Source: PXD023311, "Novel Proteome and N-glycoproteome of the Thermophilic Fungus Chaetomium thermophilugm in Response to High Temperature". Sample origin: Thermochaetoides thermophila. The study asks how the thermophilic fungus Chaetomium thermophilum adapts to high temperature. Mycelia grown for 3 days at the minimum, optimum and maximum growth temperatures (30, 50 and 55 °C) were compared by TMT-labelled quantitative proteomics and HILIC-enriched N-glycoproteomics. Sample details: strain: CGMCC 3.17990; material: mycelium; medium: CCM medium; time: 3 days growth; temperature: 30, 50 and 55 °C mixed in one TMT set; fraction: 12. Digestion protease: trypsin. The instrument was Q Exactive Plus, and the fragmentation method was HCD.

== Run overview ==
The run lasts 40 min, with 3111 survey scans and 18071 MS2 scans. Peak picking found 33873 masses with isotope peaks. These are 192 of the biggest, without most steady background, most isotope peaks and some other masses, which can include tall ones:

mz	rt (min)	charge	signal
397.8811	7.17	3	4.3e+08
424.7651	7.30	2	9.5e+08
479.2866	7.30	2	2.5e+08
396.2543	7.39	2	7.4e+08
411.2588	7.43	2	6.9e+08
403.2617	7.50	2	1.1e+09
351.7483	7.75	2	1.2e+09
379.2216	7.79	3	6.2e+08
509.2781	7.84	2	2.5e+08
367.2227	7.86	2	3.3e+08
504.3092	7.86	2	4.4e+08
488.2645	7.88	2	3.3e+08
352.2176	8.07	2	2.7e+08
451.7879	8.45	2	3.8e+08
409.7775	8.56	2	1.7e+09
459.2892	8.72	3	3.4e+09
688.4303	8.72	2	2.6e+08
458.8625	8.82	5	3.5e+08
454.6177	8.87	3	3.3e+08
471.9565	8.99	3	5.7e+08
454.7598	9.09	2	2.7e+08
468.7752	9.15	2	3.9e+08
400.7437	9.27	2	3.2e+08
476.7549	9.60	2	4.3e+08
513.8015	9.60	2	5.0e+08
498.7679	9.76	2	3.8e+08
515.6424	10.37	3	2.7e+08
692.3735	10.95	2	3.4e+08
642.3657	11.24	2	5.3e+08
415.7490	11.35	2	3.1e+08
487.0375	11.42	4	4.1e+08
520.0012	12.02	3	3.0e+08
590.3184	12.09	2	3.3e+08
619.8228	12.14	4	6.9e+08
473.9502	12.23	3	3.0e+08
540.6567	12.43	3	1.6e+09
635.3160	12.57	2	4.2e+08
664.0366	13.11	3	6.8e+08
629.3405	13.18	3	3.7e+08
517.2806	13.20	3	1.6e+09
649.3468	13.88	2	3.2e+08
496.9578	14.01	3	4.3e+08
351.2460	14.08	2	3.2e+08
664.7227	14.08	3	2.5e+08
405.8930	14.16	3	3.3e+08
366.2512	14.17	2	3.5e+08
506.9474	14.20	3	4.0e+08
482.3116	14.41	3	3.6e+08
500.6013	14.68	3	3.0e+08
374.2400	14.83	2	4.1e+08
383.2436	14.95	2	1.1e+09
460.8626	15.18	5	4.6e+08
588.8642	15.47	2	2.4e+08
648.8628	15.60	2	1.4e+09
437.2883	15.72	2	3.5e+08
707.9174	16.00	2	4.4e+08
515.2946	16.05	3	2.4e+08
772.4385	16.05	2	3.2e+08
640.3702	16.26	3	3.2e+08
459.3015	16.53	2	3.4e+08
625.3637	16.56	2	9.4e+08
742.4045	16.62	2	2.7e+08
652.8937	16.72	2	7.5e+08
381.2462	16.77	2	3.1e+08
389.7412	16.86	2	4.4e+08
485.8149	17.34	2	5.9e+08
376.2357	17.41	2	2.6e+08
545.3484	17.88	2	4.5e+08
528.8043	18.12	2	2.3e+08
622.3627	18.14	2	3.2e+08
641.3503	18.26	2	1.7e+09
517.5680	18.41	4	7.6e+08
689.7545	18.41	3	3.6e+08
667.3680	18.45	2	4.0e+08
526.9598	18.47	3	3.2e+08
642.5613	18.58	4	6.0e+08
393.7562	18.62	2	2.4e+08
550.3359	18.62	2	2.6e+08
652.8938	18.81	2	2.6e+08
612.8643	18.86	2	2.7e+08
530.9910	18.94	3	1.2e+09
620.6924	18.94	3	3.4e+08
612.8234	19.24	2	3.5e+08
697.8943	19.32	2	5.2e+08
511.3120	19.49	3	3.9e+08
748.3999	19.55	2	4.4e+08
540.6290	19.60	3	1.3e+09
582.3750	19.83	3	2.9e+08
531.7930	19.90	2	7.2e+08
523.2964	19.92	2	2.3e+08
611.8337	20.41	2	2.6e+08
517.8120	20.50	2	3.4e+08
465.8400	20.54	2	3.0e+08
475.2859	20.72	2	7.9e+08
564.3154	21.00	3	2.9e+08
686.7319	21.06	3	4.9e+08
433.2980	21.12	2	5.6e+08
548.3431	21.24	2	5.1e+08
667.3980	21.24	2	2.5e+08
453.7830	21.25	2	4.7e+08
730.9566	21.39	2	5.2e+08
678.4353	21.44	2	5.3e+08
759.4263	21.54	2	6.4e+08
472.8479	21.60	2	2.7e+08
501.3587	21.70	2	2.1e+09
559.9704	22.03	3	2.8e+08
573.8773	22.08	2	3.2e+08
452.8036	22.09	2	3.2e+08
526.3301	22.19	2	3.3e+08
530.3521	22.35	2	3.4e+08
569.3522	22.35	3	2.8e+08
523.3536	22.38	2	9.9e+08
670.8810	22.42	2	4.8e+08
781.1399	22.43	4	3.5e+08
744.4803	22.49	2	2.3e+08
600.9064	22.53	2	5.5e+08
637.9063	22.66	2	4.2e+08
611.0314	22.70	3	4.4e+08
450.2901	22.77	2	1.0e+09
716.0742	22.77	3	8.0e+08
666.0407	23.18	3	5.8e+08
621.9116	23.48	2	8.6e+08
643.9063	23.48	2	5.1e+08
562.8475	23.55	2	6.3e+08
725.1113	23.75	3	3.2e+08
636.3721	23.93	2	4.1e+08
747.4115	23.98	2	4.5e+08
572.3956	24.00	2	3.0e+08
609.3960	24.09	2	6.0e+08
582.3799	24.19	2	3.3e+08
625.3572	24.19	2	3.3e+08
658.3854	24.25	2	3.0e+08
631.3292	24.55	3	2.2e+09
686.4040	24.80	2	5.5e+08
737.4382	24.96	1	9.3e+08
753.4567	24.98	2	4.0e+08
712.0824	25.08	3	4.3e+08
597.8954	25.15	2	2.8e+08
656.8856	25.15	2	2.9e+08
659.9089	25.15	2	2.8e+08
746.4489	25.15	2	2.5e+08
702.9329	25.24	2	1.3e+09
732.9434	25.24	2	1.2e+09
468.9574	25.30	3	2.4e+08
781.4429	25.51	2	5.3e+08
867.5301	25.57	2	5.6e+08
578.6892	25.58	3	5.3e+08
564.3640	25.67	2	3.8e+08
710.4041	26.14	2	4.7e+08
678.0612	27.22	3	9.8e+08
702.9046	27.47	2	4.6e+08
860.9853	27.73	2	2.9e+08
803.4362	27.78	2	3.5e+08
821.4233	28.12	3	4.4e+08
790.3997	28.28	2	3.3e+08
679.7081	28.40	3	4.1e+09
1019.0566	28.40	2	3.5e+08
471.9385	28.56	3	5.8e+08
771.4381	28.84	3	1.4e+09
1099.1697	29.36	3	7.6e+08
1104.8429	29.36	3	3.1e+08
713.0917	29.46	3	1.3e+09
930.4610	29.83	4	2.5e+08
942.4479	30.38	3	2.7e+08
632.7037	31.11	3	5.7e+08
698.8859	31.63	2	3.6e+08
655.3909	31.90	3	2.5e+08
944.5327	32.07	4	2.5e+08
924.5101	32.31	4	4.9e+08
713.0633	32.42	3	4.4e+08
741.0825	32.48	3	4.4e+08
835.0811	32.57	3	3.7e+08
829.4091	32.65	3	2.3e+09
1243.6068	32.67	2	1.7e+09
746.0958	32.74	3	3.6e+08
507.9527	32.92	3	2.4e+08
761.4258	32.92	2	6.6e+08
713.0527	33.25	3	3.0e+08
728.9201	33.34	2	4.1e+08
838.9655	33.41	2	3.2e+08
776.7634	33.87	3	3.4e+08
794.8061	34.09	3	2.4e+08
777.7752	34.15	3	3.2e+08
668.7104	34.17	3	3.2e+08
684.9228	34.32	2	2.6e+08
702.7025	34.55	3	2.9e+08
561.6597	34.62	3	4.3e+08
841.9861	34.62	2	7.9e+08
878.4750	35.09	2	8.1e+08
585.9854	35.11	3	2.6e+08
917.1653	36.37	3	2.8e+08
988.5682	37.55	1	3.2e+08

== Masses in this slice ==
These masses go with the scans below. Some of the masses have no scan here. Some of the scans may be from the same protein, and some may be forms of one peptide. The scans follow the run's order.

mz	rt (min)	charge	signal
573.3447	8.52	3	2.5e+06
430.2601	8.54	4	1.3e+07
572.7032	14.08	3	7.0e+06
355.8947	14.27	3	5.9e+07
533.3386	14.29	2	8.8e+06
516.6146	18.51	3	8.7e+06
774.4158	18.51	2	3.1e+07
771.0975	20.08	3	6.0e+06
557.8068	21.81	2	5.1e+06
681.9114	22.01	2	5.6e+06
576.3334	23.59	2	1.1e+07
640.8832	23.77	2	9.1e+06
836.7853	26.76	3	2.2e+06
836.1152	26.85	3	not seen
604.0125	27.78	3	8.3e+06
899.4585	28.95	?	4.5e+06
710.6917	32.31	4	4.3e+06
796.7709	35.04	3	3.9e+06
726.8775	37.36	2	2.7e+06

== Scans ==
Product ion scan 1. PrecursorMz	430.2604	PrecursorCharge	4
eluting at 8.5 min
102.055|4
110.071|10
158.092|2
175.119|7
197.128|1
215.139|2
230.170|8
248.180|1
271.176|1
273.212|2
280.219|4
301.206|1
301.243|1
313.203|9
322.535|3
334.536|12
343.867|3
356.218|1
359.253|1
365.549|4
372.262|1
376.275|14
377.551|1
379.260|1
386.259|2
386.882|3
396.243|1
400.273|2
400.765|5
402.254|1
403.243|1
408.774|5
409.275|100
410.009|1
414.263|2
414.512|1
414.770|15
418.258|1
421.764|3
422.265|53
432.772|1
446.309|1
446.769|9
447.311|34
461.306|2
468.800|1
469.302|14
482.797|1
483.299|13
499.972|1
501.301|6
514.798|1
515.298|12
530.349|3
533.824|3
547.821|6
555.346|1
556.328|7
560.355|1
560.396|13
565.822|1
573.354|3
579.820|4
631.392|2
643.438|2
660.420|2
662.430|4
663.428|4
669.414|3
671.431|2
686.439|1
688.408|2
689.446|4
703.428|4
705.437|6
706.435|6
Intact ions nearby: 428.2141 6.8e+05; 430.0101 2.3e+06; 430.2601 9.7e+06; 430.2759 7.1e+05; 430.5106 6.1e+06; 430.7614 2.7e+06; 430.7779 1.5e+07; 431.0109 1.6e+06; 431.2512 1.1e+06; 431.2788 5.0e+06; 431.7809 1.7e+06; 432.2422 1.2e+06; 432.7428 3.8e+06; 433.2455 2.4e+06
Rank 1: (+229.16)-K(+229.16)M(+15.99)TGHELAK(+229.16)
Confidence: 0.99
Assigned peaks: 376.275 [y1] | 447.311 [y2] | 560.396 [y3] | 418.258 [b3++] | 446.769 [b4++] | 515.298 [b5++] | 343.867 [b5+++] | 579.820 [b6++] | 386.882 [b6+++] | 671.431 [y4-H2O] | 414.263 [precursor-CH4SO++++] | 102.055 [immonium E] | 110.071 [immonium H] | 230.170 [whole tag] | 414.512 [precursor-CH4SO++++ iso1]

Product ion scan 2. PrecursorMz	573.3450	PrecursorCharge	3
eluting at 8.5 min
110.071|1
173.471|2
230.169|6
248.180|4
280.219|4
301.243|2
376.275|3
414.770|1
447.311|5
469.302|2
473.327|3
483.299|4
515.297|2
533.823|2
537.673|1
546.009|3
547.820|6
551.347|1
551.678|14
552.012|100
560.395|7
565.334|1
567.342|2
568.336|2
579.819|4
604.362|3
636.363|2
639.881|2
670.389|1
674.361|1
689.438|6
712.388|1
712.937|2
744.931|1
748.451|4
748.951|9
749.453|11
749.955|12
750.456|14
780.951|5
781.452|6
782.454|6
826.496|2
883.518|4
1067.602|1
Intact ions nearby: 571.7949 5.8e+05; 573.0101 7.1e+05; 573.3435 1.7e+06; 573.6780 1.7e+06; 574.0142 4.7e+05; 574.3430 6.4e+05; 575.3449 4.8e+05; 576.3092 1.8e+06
The same neutral mass as scan 1, at another charge and at about the same time. Shared peaks include that scan's b5++, b6++, y1, y2 and y3.
Rank 1: (+229.16)-K(+229.16)M(+15.99)TGHELAK(+229.16)
Confidence: 0.90
Assigned peaks: 376.275 [y1] | 447.311 [y2] | 560.395 [y3] | 689.438 [y4] | 826.496 [y5] | 883.518 [y6] | 515.297 [b5++] | 579.819 [b6++] | 636.363 [b7++] | 1067.602 [y8-CH4SO] | 552.012 [precursor-CH4SO+++] | 567.342 [precursor-H2O+++] | 110.071 [immonium H] | 230.169 [whole tag]

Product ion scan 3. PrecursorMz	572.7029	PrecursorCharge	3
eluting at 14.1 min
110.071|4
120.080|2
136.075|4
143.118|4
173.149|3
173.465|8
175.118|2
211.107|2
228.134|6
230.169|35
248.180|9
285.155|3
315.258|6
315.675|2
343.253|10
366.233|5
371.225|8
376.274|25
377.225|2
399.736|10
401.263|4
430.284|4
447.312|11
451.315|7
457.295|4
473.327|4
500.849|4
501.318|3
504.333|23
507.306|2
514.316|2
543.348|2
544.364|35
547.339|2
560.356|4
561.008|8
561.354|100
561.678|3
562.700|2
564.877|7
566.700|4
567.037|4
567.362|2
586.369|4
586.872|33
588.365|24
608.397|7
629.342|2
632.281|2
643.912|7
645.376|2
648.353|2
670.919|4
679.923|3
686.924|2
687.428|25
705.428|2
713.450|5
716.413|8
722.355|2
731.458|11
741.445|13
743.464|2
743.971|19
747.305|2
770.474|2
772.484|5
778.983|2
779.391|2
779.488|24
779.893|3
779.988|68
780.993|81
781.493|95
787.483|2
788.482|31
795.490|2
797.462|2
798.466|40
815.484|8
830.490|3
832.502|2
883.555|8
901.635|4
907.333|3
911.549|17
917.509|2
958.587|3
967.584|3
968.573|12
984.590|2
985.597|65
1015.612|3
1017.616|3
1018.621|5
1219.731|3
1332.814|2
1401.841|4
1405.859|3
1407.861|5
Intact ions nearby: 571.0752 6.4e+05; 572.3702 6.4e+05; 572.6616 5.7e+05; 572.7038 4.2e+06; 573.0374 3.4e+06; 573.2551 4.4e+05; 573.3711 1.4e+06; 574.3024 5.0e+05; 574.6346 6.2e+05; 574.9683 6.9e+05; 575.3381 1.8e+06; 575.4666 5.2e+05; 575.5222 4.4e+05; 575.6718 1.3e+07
Rank 1: (+229.16)-LSASGAVK(+229.16)PAK(+229.16)
Confidence: 0.99
Assigned peaks: 376.274 [y1] | 447.312 [y2] | 544.364 [y3] | 451.315 [y4++] | 500.849 [y5++] | 564.877 [y7++] | 608.397 [y8++] | 643.912 [y9++] | 687.428 [y10++] | 343.253 [b1] | 430.284 [b2] | 501.318 [b3] | 645.376 [b5] | 716.413 [b6] | 815.484 [b7] | 586.872 [b8++] | 670.919 [b10++] | 315.258 [a1] | 473.327 [a3] | 787.483 [a7] | 566.700 [precursor-H2O+++] | 228.134 [internal-GAV] | 230.169 [whole tag] | 567.037 [precursor-H2O+++ iso1]

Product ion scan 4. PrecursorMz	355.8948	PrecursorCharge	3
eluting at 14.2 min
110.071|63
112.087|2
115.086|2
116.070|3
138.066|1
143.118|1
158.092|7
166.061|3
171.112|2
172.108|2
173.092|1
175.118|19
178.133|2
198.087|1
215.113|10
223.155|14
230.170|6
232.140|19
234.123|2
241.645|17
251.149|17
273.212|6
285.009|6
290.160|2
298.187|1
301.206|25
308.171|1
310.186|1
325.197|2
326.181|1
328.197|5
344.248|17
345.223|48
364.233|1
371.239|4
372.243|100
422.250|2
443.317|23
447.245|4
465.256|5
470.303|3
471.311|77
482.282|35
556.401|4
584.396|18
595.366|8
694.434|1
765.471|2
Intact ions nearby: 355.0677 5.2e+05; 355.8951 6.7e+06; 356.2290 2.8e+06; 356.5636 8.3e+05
Rank 1: (+229.16)-AAVIHLGR
Confidence: 0.99
Assigned peaks: 175.118 [y1] | 232.140 [y2] | 345.223 [y3] | 482.282 [y4] | 241.645 [y4++] | 595.366 [y5] | 298.187 [y5++] | 694.434 [y6] | 765.471 [y7] | 301.206 [b1] | 372.243 [b2] | 471.311 [b3] | 584.396 [b4] | 158.092 [y1-NH3] | 215.113 [y2-NH3] | 328.197 [y3-NH3] | 465.256 [y4-NH3] | 273.212 [a1] | 344.248 [a2] | 443.317 [a3] | 556.401 [a4] | 143.118 [internal-AV-CO] | 171.112 [internal-AV] | 223.155 [internal-IH-CO] | 251.149 [internal-IH] | 308.171 [internal-HLG] | 364.233 [internal-IHL] | 110.071 [immonium H] | 112.087 [immonium R-NH3] | 230.170 [whole tag]

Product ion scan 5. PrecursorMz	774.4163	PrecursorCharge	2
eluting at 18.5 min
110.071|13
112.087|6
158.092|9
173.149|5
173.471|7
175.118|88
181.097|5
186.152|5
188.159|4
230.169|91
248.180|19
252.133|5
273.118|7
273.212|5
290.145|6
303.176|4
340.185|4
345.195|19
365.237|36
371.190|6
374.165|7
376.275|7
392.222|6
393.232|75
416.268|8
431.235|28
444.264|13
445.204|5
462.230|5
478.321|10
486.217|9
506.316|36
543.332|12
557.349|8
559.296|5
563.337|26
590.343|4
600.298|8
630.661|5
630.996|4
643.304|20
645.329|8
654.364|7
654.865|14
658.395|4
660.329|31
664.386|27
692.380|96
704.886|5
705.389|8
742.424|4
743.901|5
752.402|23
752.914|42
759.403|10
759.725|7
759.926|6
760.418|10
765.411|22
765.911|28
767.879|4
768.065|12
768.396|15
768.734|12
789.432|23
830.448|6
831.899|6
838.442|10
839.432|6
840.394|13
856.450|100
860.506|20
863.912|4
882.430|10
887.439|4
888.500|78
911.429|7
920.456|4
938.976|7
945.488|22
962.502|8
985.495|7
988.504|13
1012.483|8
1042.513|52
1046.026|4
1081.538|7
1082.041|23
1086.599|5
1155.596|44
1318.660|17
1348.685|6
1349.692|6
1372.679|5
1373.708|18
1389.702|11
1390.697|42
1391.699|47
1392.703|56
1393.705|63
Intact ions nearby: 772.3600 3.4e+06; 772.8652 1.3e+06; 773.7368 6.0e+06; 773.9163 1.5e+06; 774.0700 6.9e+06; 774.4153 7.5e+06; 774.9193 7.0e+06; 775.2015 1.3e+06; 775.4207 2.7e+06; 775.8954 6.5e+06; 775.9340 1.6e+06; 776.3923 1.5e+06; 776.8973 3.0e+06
Rank 1: (+229.16)-YLGEPVPTATDR
Confidence: 0.99
Assigned peaks: 175.118 [y1] | 290.145 [y2] | 462.230 [y4] | 660.329 [y6] | 759.403 [y7] | 856.450 [y8] | 985.495 [y9] | 1042.513 [y10] | 1155.596 [y11] | 393.232 [b1] | 506.316 [b2] | 563.337 [b3] | 692.380 [b4] | 789.432 [b5] | 888.500 [b6] | 1086.599 [b8] | 1373.708 [b11] | 158.092 [y1-NH3] | 273.118 [y2-NH3] | 374.165 [y3-NH3] | 445.204 [y4-NH3] | 643.304 [y6-NH3] | 838.442 [y8-H2O] | 365.237 [a1] | 478.321 [a2] | 664.386 [a4] | 860.506 [a6] | 765.411 [precursor-H2O++] | 371.190 [internal-PTAT] | 486.217 [internal-PTATD] | 112.087 [immonium R-NH3] | 230.169 [whole tag] | 765.911 [precursor-H2O++ iso1]

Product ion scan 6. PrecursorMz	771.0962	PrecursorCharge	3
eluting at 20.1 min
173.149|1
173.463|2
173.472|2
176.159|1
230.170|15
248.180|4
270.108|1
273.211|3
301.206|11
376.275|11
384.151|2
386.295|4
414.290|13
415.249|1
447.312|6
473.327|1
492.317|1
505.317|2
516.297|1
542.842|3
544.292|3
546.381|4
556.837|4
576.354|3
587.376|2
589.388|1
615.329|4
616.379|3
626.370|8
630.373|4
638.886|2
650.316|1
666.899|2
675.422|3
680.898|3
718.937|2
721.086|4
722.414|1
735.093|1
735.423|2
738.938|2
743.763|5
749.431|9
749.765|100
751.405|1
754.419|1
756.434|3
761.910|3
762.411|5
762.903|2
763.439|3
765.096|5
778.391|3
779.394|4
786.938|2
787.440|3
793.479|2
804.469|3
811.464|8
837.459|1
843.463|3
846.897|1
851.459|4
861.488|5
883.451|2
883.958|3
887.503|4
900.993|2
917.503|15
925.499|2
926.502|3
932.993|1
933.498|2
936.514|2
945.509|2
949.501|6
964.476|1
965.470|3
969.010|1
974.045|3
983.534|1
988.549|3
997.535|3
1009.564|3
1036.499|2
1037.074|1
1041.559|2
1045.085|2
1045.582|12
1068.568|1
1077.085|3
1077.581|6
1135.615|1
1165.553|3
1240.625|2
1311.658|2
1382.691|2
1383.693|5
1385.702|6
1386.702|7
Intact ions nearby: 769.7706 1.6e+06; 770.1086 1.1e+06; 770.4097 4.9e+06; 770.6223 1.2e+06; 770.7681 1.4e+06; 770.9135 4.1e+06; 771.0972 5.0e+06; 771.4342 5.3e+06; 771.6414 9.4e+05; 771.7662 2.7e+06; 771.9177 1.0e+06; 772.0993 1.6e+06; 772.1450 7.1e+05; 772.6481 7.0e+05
Rank 1: (+229.16)-AIPDK(+229.16)EFTM(+15.99)EEVAK(+229.16)
Confidence: 0.99
Assigned peaks: 376.275 [y1] | 447.312 [y2] | 546.381 [y3] | 675.422 [y4] | 804.469 [y5] | 843.463 [y10++] | 949.501 [y12++] | 301.206 [b1] | 414.290 [b2] | 626.370 [b4] | 492.317 [b5++] | 556.837 [b6++] | 630.373 [b7++] | 680.898 [b8++] | 754.419 [b9++] | 883.451 [b11++] | 932.993 [b12++] | 787.440 [y5-NH3] | 887.503 [y6-CH4SO] | 933.498 [y6-H2O] | 988.549 [y7-CH4SO] | 1135.615 [y8-CH4SO] | 811.464 [y10-CH4SO++] | 917.503 [y12-CH4SO++] | 997.535 [y13-NH3++] | 273.211 [a1] | 386.295 [a2] | 749.765 [precursor-CH4SO+++] | 765.096 [precursor-H2O+++] | 735.423 [internal-K(+229.16)EFT] | 230.170 [whole tag] | 883.958 [b11++ iso1]

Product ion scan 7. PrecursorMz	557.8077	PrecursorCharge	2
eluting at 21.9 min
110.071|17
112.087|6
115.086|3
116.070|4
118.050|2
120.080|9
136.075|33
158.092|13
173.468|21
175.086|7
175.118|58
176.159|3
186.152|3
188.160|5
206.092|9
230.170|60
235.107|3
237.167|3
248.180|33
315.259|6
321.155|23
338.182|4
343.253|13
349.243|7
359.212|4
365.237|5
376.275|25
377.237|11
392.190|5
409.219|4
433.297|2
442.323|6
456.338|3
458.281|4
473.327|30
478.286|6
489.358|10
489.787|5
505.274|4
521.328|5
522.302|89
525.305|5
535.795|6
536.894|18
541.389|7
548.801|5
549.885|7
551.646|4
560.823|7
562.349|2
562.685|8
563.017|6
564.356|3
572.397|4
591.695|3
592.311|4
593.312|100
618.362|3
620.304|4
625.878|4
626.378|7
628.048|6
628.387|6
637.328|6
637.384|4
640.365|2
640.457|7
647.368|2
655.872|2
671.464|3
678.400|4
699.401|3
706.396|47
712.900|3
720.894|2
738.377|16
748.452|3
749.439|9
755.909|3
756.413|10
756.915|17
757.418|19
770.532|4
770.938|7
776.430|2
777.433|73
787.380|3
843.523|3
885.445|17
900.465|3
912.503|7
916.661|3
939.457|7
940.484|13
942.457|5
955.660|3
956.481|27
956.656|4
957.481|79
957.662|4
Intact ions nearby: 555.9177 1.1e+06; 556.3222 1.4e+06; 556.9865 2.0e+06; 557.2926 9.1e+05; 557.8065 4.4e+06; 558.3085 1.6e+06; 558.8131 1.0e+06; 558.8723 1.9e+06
Rank 1: no peptide assigned

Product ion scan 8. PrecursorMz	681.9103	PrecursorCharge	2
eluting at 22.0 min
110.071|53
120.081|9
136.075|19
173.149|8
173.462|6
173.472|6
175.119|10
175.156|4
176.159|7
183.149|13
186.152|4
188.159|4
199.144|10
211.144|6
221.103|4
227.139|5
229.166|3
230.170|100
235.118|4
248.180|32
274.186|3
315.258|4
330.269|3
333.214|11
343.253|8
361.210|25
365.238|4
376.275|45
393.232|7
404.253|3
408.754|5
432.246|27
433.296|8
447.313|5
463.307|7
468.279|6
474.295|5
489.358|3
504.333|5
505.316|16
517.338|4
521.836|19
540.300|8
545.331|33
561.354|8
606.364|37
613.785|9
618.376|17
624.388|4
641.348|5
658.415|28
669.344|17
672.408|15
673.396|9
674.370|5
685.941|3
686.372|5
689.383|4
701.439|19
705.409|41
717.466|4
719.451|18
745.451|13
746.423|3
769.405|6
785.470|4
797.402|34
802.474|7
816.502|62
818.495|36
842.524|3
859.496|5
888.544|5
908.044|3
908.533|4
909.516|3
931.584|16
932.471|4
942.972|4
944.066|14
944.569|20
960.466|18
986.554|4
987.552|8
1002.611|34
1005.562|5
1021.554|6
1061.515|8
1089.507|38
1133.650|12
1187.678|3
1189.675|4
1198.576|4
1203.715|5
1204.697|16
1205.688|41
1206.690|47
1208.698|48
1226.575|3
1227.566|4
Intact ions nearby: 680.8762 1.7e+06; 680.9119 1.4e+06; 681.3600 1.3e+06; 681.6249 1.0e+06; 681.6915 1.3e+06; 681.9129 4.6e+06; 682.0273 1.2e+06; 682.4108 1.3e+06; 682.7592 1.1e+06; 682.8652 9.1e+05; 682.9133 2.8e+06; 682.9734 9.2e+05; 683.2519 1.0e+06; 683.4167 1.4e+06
Rank 1: (+229.16)-MALLSGGQK(+229.16)
Confidence: 0.99
Assigned peaks: 376.275 [y1] | 504.333 [y2] | 561.354 [y3] | 618.376 [y4] | 705.409 [y5] | 818.495 [y6] | 931.584 [y7] | 1002.611 [y8] | 361.210 [b1] | 432.246 [b2] | 545.331 [b3] | 658.415 [b4] | 745.451 [b5] | 802.474 [b6] | 859.496 [b7] | 987.552 [b8] | 333.214 [a1] | 404.253 [a2] | 517.338 [a3] | 673.396 [precursor-NH3++] | 230.170 [whole tag]

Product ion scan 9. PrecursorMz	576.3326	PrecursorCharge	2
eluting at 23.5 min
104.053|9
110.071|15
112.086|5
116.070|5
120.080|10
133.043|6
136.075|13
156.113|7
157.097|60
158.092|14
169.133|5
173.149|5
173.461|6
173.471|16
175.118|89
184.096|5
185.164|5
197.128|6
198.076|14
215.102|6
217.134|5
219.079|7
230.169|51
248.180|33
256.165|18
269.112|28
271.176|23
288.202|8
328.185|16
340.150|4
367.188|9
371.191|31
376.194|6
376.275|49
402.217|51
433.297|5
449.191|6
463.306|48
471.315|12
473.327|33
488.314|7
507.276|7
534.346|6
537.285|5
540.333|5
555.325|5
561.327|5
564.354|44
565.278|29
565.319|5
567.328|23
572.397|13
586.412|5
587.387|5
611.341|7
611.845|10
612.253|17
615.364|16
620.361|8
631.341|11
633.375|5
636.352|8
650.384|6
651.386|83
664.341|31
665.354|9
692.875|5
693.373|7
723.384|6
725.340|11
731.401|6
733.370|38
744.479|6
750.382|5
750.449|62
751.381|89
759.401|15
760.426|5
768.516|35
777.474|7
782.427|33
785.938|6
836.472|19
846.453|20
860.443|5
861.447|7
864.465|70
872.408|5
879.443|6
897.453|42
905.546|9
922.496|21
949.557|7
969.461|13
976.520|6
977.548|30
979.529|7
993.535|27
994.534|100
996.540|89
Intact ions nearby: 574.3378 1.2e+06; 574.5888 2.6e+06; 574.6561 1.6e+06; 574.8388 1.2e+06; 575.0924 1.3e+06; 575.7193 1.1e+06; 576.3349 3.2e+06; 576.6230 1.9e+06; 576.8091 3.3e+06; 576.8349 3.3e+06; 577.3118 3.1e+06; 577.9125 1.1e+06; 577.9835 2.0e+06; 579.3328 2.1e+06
Rank 1: (+229.16)-GDYVSLLR
Confidence: 0.99
Assigned peaks: 175.118 [y1] | 288.202 [y2] | 488.314 [y4] | 587.387 [y5] | 750.449 [y6] | 402.217 [b2] | 565.278 [b3] | 751.381 [b5] | 864.465 [b6] | 977.548 [b7] | 158.092 [y1-NH3] | 271.176 [y2-NH3] | 733.370 [b5-H2O] | 846.453 [b6-H2O] | 537.285 [a3] | 723.384 [a5] | 836.472 [a6] | 949.557 [a7] | 567.328 [precursor-H2O++] | 112.086 [immonium R-NH3] | 136.075 [immonium Y] | 230.169 [whole tag]

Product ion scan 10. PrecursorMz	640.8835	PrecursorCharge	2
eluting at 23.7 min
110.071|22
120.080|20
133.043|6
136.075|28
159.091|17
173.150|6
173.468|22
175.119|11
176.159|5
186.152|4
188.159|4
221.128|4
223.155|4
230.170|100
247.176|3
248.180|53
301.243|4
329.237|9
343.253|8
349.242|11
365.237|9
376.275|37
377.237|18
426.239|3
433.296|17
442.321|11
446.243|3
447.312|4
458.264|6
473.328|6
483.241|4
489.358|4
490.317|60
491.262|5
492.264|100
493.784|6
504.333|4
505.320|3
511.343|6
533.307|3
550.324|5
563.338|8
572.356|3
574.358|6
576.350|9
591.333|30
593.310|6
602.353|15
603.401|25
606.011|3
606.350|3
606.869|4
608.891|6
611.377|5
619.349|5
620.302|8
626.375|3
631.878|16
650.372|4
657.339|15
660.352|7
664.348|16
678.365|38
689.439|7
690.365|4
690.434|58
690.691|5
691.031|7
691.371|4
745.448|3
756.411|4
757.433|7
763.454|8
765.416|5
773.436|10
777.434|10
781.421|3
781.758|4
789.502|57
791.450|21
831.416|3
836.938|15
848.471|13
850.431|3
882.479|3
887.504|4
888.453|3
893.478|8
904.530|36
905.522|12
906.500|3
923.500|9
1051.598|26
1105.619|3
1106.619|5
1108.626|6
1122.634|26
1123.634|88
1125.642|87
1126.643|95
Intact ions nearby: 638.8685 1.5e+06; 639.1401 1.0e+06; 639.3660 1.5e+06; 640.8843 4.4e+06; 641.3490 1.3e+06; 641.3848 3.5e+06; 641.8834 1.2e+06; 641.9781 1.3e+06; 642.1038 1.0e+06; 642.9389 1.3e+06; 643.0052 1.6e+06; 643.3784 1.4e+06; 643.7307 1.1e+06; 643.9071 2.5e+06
Rank 1: (+229.16)-FDVSIGGK(+229.16)
Confidence: 0.99
Assigned peaks: 376.275 [y1] | 433.296 [y2] | 490.317 [y3] | 603.401 [y4] | 690.434 [y5] | 789.502 [y6] | 904.530 [y7] | 377.237 [b1] | 492.264 [b2] | 591.333 [b3] | 678.365 [b4] | 791.450 [b5] | 848.471 [b6] | 887.504 [y7-NH3] | 660.352 [b4-H2O] | 773.436 [b5-H2O] | 349.242 [a1] | 563.338 [a3] | 650.372 [a4] | 763.454 [a5] | 631.878 [precursor-H2O++] | 120.080 [immonium F] | 230.170 [whole tag]

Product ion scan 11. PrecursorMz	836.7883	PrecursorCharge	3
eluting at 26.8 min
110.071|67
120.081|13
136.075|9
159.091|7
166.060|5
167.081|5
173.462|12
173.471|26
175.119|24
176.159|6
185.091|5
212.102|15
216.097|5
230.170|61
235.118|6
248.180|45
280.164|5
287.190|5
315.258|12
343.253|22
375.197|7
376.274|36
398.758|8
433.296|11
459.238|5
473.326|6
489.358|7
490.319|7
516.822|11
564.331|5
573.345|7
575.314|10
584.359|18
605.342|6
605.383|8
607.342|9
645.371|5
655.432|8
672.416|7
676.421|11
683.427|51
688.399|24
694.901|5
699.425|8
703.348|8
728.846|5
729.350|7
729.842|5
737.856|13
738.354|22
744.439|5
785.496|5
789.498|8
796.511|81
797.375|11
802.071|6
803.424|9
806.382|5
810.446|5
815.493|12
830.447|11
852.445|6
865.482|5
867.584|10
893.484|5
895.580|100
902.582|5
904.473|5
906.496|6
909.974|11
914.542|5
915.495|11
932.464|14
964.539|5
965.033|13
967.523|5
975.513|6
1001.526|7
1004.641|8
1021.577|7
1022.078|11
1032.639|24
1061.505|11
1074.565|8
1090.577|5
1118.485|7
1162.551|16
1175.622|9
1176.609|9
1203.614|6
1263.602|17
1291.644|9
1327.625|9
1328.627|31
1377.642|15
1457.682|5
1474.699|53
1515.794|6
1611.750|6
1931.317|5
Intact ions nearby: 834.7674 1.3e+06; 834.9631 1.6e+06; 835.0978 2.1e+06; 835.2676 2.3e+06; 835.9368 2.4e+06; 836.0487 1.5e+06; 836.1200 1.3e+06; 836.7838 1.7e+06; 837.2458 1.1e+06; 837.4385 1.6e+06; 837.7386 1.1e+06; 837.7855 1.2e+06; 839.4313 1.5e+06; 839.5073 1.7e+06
Rank 1: (+229.16)-GPLSVLVHPNTTEEDISIAER selected as M+2
Confidence: 0.90
Assigned peaks: 175.119 [y1] | 375.197 [y3] | 575.314 [y5] | 688.399 [y6] | 803.424 [y7] | 932.464 [y8] | 1061.505 [y9] | 1162.551 [y10] | 1263.602 [y11] | 1377.642 [y12] | 1474.699 [y13] | 737.856 [y13++] | 1611.750 [y14] | 806.382 [y14++] | 287.190 [b1] | 584.359 [b4] | 683.427 [b5] | 796.511 [b6] | 895.580 [b7] | 1032.639 [b8] | 516.822 [b8++] | 909.974 [b15++] | 1457.682 [y13-NH3] | 728.846 [y13-H2O++] | 797.375 [y14-H2O++] | 1001.526 [b17-NH3++] | 655.432 [a5] | 867.584 [a7] | 1004.641 [a8] | 830.447 [precursor-NH3+++] | 212.102 [internal-PN] | 216.097 [internal-NT] | 235.118 [internal-HP] | 110.071 [immonium H] | 230.170 [whole tag] | 729.350 [y13-H2O++ iso1] | 738.354 [y13++ iso1]

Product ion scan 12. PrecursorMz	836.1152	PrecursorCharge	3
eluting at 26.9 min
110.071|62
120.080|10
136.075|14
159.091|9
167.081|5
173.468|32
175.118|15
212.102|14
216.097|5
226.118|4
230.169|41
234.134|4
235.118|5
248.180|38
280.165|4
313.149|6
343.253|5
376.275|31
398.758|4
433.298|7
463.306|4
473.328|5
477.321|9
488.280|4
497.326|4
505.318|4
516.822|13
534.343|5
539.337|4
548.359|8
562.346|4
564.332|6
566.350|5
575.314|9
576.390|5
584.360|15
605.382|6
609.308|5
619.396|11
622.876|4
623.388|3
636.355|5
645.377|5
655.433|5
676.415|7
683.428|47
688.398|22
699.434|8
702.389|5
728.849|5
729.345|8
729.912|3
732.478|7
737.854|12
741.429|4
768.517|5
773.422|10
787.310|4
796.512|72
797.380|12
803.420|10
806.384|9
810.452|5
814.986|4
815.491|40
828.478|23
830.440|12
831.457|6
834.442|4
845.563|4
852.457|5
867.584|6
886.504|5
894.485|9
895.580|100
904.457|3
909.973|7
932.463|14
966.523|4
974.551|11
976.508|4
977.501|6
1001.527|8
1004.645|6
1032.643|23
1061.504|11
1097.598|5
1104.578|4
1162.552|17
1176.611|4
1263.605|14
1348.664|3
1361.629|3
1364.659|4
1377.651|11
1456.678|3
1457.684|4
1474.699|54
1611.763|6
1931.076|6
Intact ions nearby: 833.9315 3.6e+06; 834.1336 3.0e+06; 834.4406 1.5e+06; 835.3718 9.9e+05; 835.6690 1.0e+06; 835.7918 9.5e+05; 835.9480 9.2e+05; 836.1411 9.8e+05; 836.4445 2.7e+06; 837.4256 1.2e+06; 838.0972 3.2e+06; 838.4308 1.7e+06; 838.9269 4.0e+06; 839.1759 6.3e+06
Rank 1: (+229.16)-GPLSVLVHPNTTEEDISIAER
Confidence: 0.98
Assigned peaks: 175.118 [y1] | 488.280 [y4] | 575.314 [y5] | 688.398 [y6] | 803.420 [y7] | 932.463 [y8] | 1061.504 [y9] | 1162.552 [y10] | 1263.605 [y11] | 1377.651 [y12] | 1474.699 [y13] | 737.854 [y13++] | 1611.763 [y14] | 806.384 [y14++] | 497.326 [b3] | 584.360 [b4] | 683.428 [b5] | 796.512 [b6] | 895.580 [b7] | 1032.643 [b8] | 516.822 [b8++] | 852.457 [b14++] | 909.973 [b15++] | 966.523 [b16++] | 1456.678 [y13-H2O] | 1457.684 [y13-NH3] | 728.849 [y13-H2O++] | 729.345 [y13-NH3++] | 797.380 [y14-H2O++] | 566.350 [b4-H2O] | 1001.527 [b17-NH3++] | 655.433 [a5] | 768.517 [a6] | 867.584 [a7] | 1004.645 [a8] | 830.440 [precursor-NH3+++] | 212.102 [internal-PN] | 216.097 [internal-NT] | 235.118 [internal-HP] | 313.149 [internal-PNT] | 110.071 [immonium H] | 230.169 [whole tag]

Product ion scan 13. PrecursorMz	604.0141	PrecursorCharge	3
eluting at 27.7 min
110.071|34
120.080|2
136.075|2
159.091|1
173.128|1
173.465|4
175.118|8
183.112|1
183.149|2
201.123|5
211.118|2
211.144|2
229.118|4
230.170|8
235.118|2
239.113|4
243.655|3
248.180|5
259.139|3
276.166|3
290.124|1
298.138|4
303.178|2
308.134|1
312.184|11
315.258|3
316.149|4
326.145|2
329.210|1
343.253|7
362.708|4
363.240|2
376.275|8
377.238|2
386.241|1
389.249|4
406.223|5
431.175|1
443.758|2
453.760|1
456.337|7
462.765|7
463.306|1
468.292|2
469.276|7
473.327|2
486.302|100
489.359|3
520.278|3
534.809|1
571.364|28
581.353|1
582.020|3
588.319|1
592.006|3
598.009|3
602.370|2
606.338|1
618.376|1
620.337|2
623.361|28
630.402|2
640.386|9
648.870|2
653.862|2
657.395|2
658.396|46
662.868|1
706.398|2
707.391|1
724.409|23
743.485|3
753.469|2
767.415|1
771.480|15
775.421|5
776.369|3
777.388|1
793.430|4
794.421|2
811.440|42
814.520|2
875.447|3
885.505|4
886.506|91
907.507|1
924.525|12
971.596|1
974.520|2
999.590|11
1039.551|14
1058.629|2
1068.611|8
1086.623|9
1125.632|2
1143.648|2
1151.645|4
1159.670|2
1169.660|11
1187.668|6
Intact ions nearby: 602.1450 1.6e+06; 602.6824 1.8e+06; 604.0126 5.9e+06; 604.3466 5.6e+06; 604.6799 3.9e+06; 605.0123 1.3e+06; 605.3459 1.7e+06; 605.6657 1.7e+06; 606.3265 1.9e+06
Rank 1: (+229.16)-LLDSLDLSTHPLTR
Confidence: 0.99
Assigned peaks: 175.118 [y1] | 276.166 [y2] | 389.249 [y3] | 486.302 [y4] | 243.655 [y4++] | 623.361 [y5] | 312.184 [y5++] | 724.409 [y6] | 362.708 [y6++] | 811.440 [y7] | 406.223 [y7++] | 924.525 [y8] | 462.765 [y8++] | 1039.551 [y9] | 520.278 [y9++] | 620.337 [y11++] | 343.253 [b1] | 456.337 [b2] | 571.364 [b3] | 658.396 [b4] | 771.480 [b5] | 886.506 [b6] | 999.590 [b7] | 1086.623 [b8] | 1187.668 [b9] | 662.868 [b10++] | 259.139 [y2-NH3] | 468.292 [y4-H2O] | 469.276 [y4-NH3] | 606.338 [y5-NH3] | 303.178 [y5-H2O++] | 706.398 [y6-H2O] | 793.430 [y7-H2O] | 794.421 [y7-NH3] | 453.760 [y8-H2O++] | 640.386 [b4-H2O] | 753.469 [b5-H2O] | 1068.611 [b8-H2O] | 1169.660 [b9-H2O] | 653.862 [b10-H2O++] | 315.258 [a1] | 630.402 [a4] | 743.485 [a5] | 971.596 [a7] | 1058.629 [a8] | 1159.670 [a9] | 598.009 [precursor-H2O+++] | 173.128 [internal-SL-CO] | 183.112 [internal-SL-H2O] | 183.149 [internal-PL-CO] | 201.123 [internal-SL] | 211.118 [internal-TH-CO] | 211.144 [internal-PL] | 229.118 [internal-LD] | 235.118 [internal-HP] | 239.113 [internal-TH] | 298.138 [internal-LDS-H2O] | 308.134 [internal-STH-H2O] | 316.149 [internal-LDS] | 326.145 [internal-STH] | 431.175 [internal-DSLD] | 110.071 [immonium H] | 230.170 [whole tag]

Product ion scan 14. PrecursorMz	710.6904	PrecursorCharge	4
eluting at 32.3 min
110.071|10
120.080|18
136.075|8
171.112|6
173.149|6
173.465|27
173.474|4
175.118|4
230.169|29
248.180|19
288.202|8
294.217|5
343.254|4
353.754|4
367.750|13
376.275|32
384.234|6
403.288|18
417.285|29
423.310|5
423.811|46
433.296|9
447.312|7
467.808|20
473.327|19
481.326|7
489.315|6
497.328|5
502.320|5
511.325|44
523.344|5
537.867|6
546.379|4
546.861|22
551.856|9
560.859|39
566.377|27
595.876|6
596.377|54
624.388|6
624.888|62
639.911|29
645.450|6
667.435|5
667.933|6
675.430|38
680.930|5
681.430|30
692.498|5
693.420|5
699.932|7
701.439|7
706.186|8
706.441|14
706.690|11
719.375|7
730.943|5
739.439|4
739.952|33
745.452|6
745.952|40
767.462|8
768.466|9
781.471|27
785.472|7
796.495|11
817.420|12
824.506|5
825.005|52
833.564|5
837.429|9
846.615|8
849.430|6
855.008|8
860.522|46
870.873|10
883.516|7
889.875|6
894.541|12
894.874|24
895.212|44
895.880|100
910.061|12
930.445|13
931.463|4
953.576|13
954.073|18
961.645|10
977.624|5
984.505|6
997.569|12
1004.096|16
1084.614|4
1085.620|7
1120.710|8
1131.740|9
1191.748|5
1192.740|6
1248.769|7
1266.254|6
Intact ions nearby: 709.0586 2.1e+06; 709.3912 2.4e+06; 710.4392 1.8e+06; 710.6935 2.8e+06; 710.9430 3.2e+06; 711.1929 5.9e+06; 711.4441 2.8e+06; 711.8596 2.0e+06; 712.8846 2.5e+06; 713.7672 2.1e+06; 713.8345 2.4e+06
Rank 1: (+229.16)-K(+229.16)FVTSVAGLEAFGLDLK(+229.16)K(+229.16)
Confidence: 0.99
Assigned peaks: 376.275 [y1] | 846.615 [y3] | 423.811 [y3++] | 961.645 [y4] | 481.326 [y4++] | 537.867 [y5++] | 1131.740 [y6] | 566.377 [y6++] | 639.911 [y7++] | 675.430 [y8++] | 739.952 [y9++] | 796.495 [y10++] | 825.005 [y11++] | 860.522 [y12++] | 910.061 [y13++] | 953.576 [y14++] | 1004.096 [y15++] | 294.217 [b1++] | 367.750 [b2++] | 833.564 [b3] | 417.285 [b3++] | 467.808 [b4++] | 511.325 [b5++] | 1120.710 [b6] | 560.859 [b6++] | 1191.748 [b7] | 596.377 [b7++] | 1248.769 [b8] | 624.888 [b8++] | 681.430 [b9++] | 745.952 [b10++] | 781.471 [b11++] | 855.008 [b12++] | 883.516 [b13++] | 997.569 [b15++] | 730.943 [y9-H2O++] | 502.320 [b5-H2O++] | 551.856 [b6-H2O++] | 706.186 [precursor-H2O++++] | 706.441 [precursor-NH3++++] | 171.112 [internal-VA] | 120.080 [immonium F] | 230.169 [whole tag] | 706.690 [precursor-NH3++++ iso1] | 954.073 [y14++ iso1]

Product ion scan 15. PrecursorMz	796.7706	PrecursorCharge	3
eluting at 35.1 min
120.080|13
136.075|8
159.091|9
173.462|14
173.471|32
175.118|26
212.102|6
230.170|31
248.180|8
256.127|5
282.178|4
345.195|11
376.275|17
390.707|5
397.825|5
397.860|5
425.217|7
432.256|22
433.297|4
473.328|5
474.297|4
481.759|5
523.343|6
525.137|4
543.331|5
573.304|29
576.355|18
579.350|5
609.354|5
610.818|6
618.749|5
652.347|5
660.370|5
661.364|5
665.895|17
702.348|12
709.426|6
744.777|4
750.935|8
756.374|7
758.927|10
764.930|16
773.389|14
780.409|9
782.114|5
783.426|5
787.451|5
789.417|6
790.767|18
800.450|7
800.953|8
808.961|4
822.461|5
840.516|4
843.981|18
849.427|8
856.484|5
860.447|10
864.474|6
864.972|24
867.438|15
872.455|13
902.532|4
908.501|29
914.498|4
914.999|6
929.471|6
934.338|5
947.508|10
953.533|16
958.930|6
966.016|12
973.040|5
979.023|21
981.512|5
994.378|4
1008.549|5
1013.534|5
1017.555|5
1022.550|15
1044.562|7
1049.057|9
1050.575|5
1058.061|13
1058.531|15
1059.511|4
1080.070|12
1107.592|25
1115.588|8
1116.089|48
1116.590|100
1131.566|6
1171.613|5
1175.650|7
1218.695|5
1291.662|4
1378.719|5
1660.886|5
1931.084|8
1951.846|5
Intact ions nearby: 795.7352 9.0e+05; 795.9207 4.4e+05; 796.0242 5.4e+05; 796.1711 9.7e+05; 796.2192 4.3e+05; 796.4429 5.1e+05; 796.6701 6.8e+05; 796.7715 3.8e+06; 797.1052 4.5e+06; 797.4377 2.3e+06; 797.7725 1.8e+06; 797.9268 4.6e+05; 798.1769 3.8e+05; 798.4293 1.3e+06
Rank 1: (+229.16)-DLDEAVGELK(+229.16)AEVESAVR
Confidence: 0.99
Assigned peaks: 175.118 [y1] | 432.256 [y4] | 660.370 [y6] | 789.417 [y7] | 860.447 [y8] | 609.354 [y9++] | 665.895 [y10++] | 758.927 [y12++] | 843.981 [y14++] | 908.501 [y15++] | 966.016 [y16++] | 345.195 [b1] | 573.304 [b3] | 702.348 [b4] | 773.389 [b5] | 872.455 [b6] | 929.471 [b7] | 1058.531 [b8] | 1171.613 [b9] | 764.930 [b10++] | 800.450 [b11++] | 864.972 [b12++] | 914.498 [b13++] | 979.023 [b14++] | 1022.550 [b15++] | 1058.061 [b16++] | 1107.592 [b17++] | 1013.534 [b15-H2O++] | 1049.057 [b16-H2O++] | 790.767 [precursor-H2O+++] | 230.170 [whole tag] | 800.953 [b11++ iso1] | 914.999 [b13++ iso1]

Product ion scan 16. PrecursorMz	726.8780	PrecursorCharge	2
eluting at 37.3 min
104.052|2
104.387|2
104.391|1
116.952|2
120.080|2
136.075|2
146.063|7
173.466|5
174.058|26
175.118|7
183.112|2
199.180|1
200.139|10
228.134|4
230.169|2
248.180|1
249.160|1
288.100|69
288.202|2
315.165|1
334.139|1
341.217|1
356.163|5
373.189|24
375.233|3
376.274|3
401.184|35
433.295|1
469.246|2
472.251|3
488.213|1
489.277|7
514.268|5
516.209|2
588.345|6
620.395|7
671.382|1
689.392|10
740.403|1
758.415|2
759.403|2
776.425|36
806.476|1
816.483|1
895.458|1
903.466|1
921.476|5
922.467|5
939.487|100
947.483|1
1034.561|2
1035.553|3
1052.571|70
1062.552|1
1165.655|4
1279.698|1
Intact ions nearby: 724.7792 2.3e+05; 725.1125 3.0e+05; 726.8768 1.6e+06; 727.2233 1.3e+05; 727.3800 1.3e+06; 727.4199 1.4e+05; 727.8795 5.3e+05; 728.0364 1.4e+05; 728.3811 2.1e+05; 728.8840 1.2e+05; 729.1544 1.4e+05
Rank 1: (+42.01)-MNIIYSTVNSLR
Confidence: 0.99
Assigned peaks: 175.118 [y1] | 288.202 [y2] | 375.233 [y3] | 489.277 [y4] | 588.345 [y5] | 689.392 [y6] | 776.425 [y7] | 939.487 [y8] | 1052.571 [y9] | 1165.655 [y10] | 1279.698 [y11] | 174.058 [b1] | 288.100 [b2] | 401.184 [b3] | 514.268 [b4] | 472.251 [y4-NH3] | 671.382 [y6-H2O] | 758.415 [y7-H2O] | 759.403 [y7-NH3] | 921.476 [y8-H2O] | 922.467 [y8-NH3] | 1034.561 [y9-H2O] | 1035.553 [y9-NH3] | 146.063 [a1] | 373.189 [a3] | 200.139 [internal-NI-CO] | 228.134 [internal-NI] | 315.165 [internal-TVN] | 341.217 [internal-NII] | 104.052 [immonium M] | 136.075 [immonium Y]

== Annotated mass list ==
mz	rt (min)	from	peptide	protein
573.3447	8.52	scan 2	(+229.16)-K(+229.16)M(+15.99)TGHELAK(+229.16)	fumarate reductase (NADH) (G0SBV6)
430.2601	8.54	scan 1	(+229.16)-K(+229.16)M(+15.99)TGHELAK(+229.16)	fumarate reductase (NADH) (G0SBV6)
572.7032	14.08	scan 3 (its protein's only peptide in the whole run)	(+229.16)-LSASGAVK(+229.16)PAK(+229.16)	Translation machinery-associated protein 16 (G0S2I5) (rests on one peptide)
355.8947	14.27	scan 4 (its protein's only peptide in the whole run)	(+229.16)-AAVIHLGR	Reductase-like protein (G0SGZ3) (rests on one peptide)
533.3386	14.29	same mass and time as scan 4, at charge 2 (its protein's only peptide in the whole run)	(+229.16)-AAVIHLGR	Reductase-like protein (G0SGZ3) (rests on one peptide)
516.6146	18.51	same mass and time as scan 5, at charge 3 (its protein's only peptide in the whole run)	(+229.16)-YLGEPVPTATDR	nicotinate phosphoribosyltransferase (G0SCT6) (rests on one peptide)
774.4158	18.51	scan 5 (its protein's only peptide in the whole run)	(+229.16)-YLGEPVPTATDR	nicotinate phosphoribosyltransferase (G0SCT6) (rests on one peptide)
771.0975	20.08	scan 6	(+229.16)-AIPDK(+229.16)EFTM(+15.99)EEVAK(+229.16)	fumarate reductase (NADH) (G0SBV6)
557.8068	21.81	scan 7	unassigned	-
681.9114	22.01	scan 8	(+229.16)-MALLSGGQK(+229.16)	ABC transporter domain-containing protein (G0SA53)
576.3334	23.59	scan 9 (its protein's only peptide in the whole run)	(+229.16)-GDYVSLLR	Endoplasmic oxidoreductin-1 (G0SCV7) (rests on one peptide)
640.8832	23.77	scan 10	(+229.16)-FDVSIGGK(+229.16)	ABC transporter domain-containing protein (G0SA53)
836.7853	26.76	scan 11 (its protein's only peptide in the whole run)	(+229.16)-GPLSVLVHPNTTEEDISIAER selected as M+2	Terpene synthase (G0SA58) (rests on one peptide)
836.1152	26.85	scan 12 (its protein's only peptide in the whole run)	(+229.16)-GPLSVLVHPNTTEEDISIAER	Terpene synthase (G0SA58) (rests on one peptide)
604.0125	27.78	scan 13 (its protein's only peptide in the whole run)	(+229.16)-LLDSLDLSTHPLTR	Uncharacterized protein (G0SE38) (rests on one peptide)
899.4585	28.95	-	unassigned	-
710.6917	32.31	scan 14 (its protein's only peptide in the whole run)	(+229.16)-K(+229.16)FVTSVAGLEAFGLDLK(+229.16)K(+229.16)	Translation machinery-associated protein 22 (G0RZK2) (rests on one peptide)
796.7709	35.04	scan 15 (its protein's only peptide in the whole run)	(+229.16)-DLDEAVGELK(+229.16)AEVESAVR	Uncharacterized protein (G0S537) (rests on one peptide)
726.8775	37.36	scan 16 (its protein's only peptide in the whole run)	(+42.01)-MNIIYSTVNSLR	Autophagy-related protein 3 (G0S107) (rests on one peptide)

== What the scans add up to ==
- Scans 1, 2 and 6: 2 peptides of fumarate reductase (NADH) (CTHT_0054940, G0SBV6, Chaetomium thermophilum). These scans cover residues 338-346 and 537-550 of its 624 residues.
- Scans 8 and 10: 2 peptides of ABC transporter domain-containing protein (CTHT_0041040, G0SA53, Chaetomium thermophilum). These scans cover residues 203-210 and 646-654 of its 750 residues.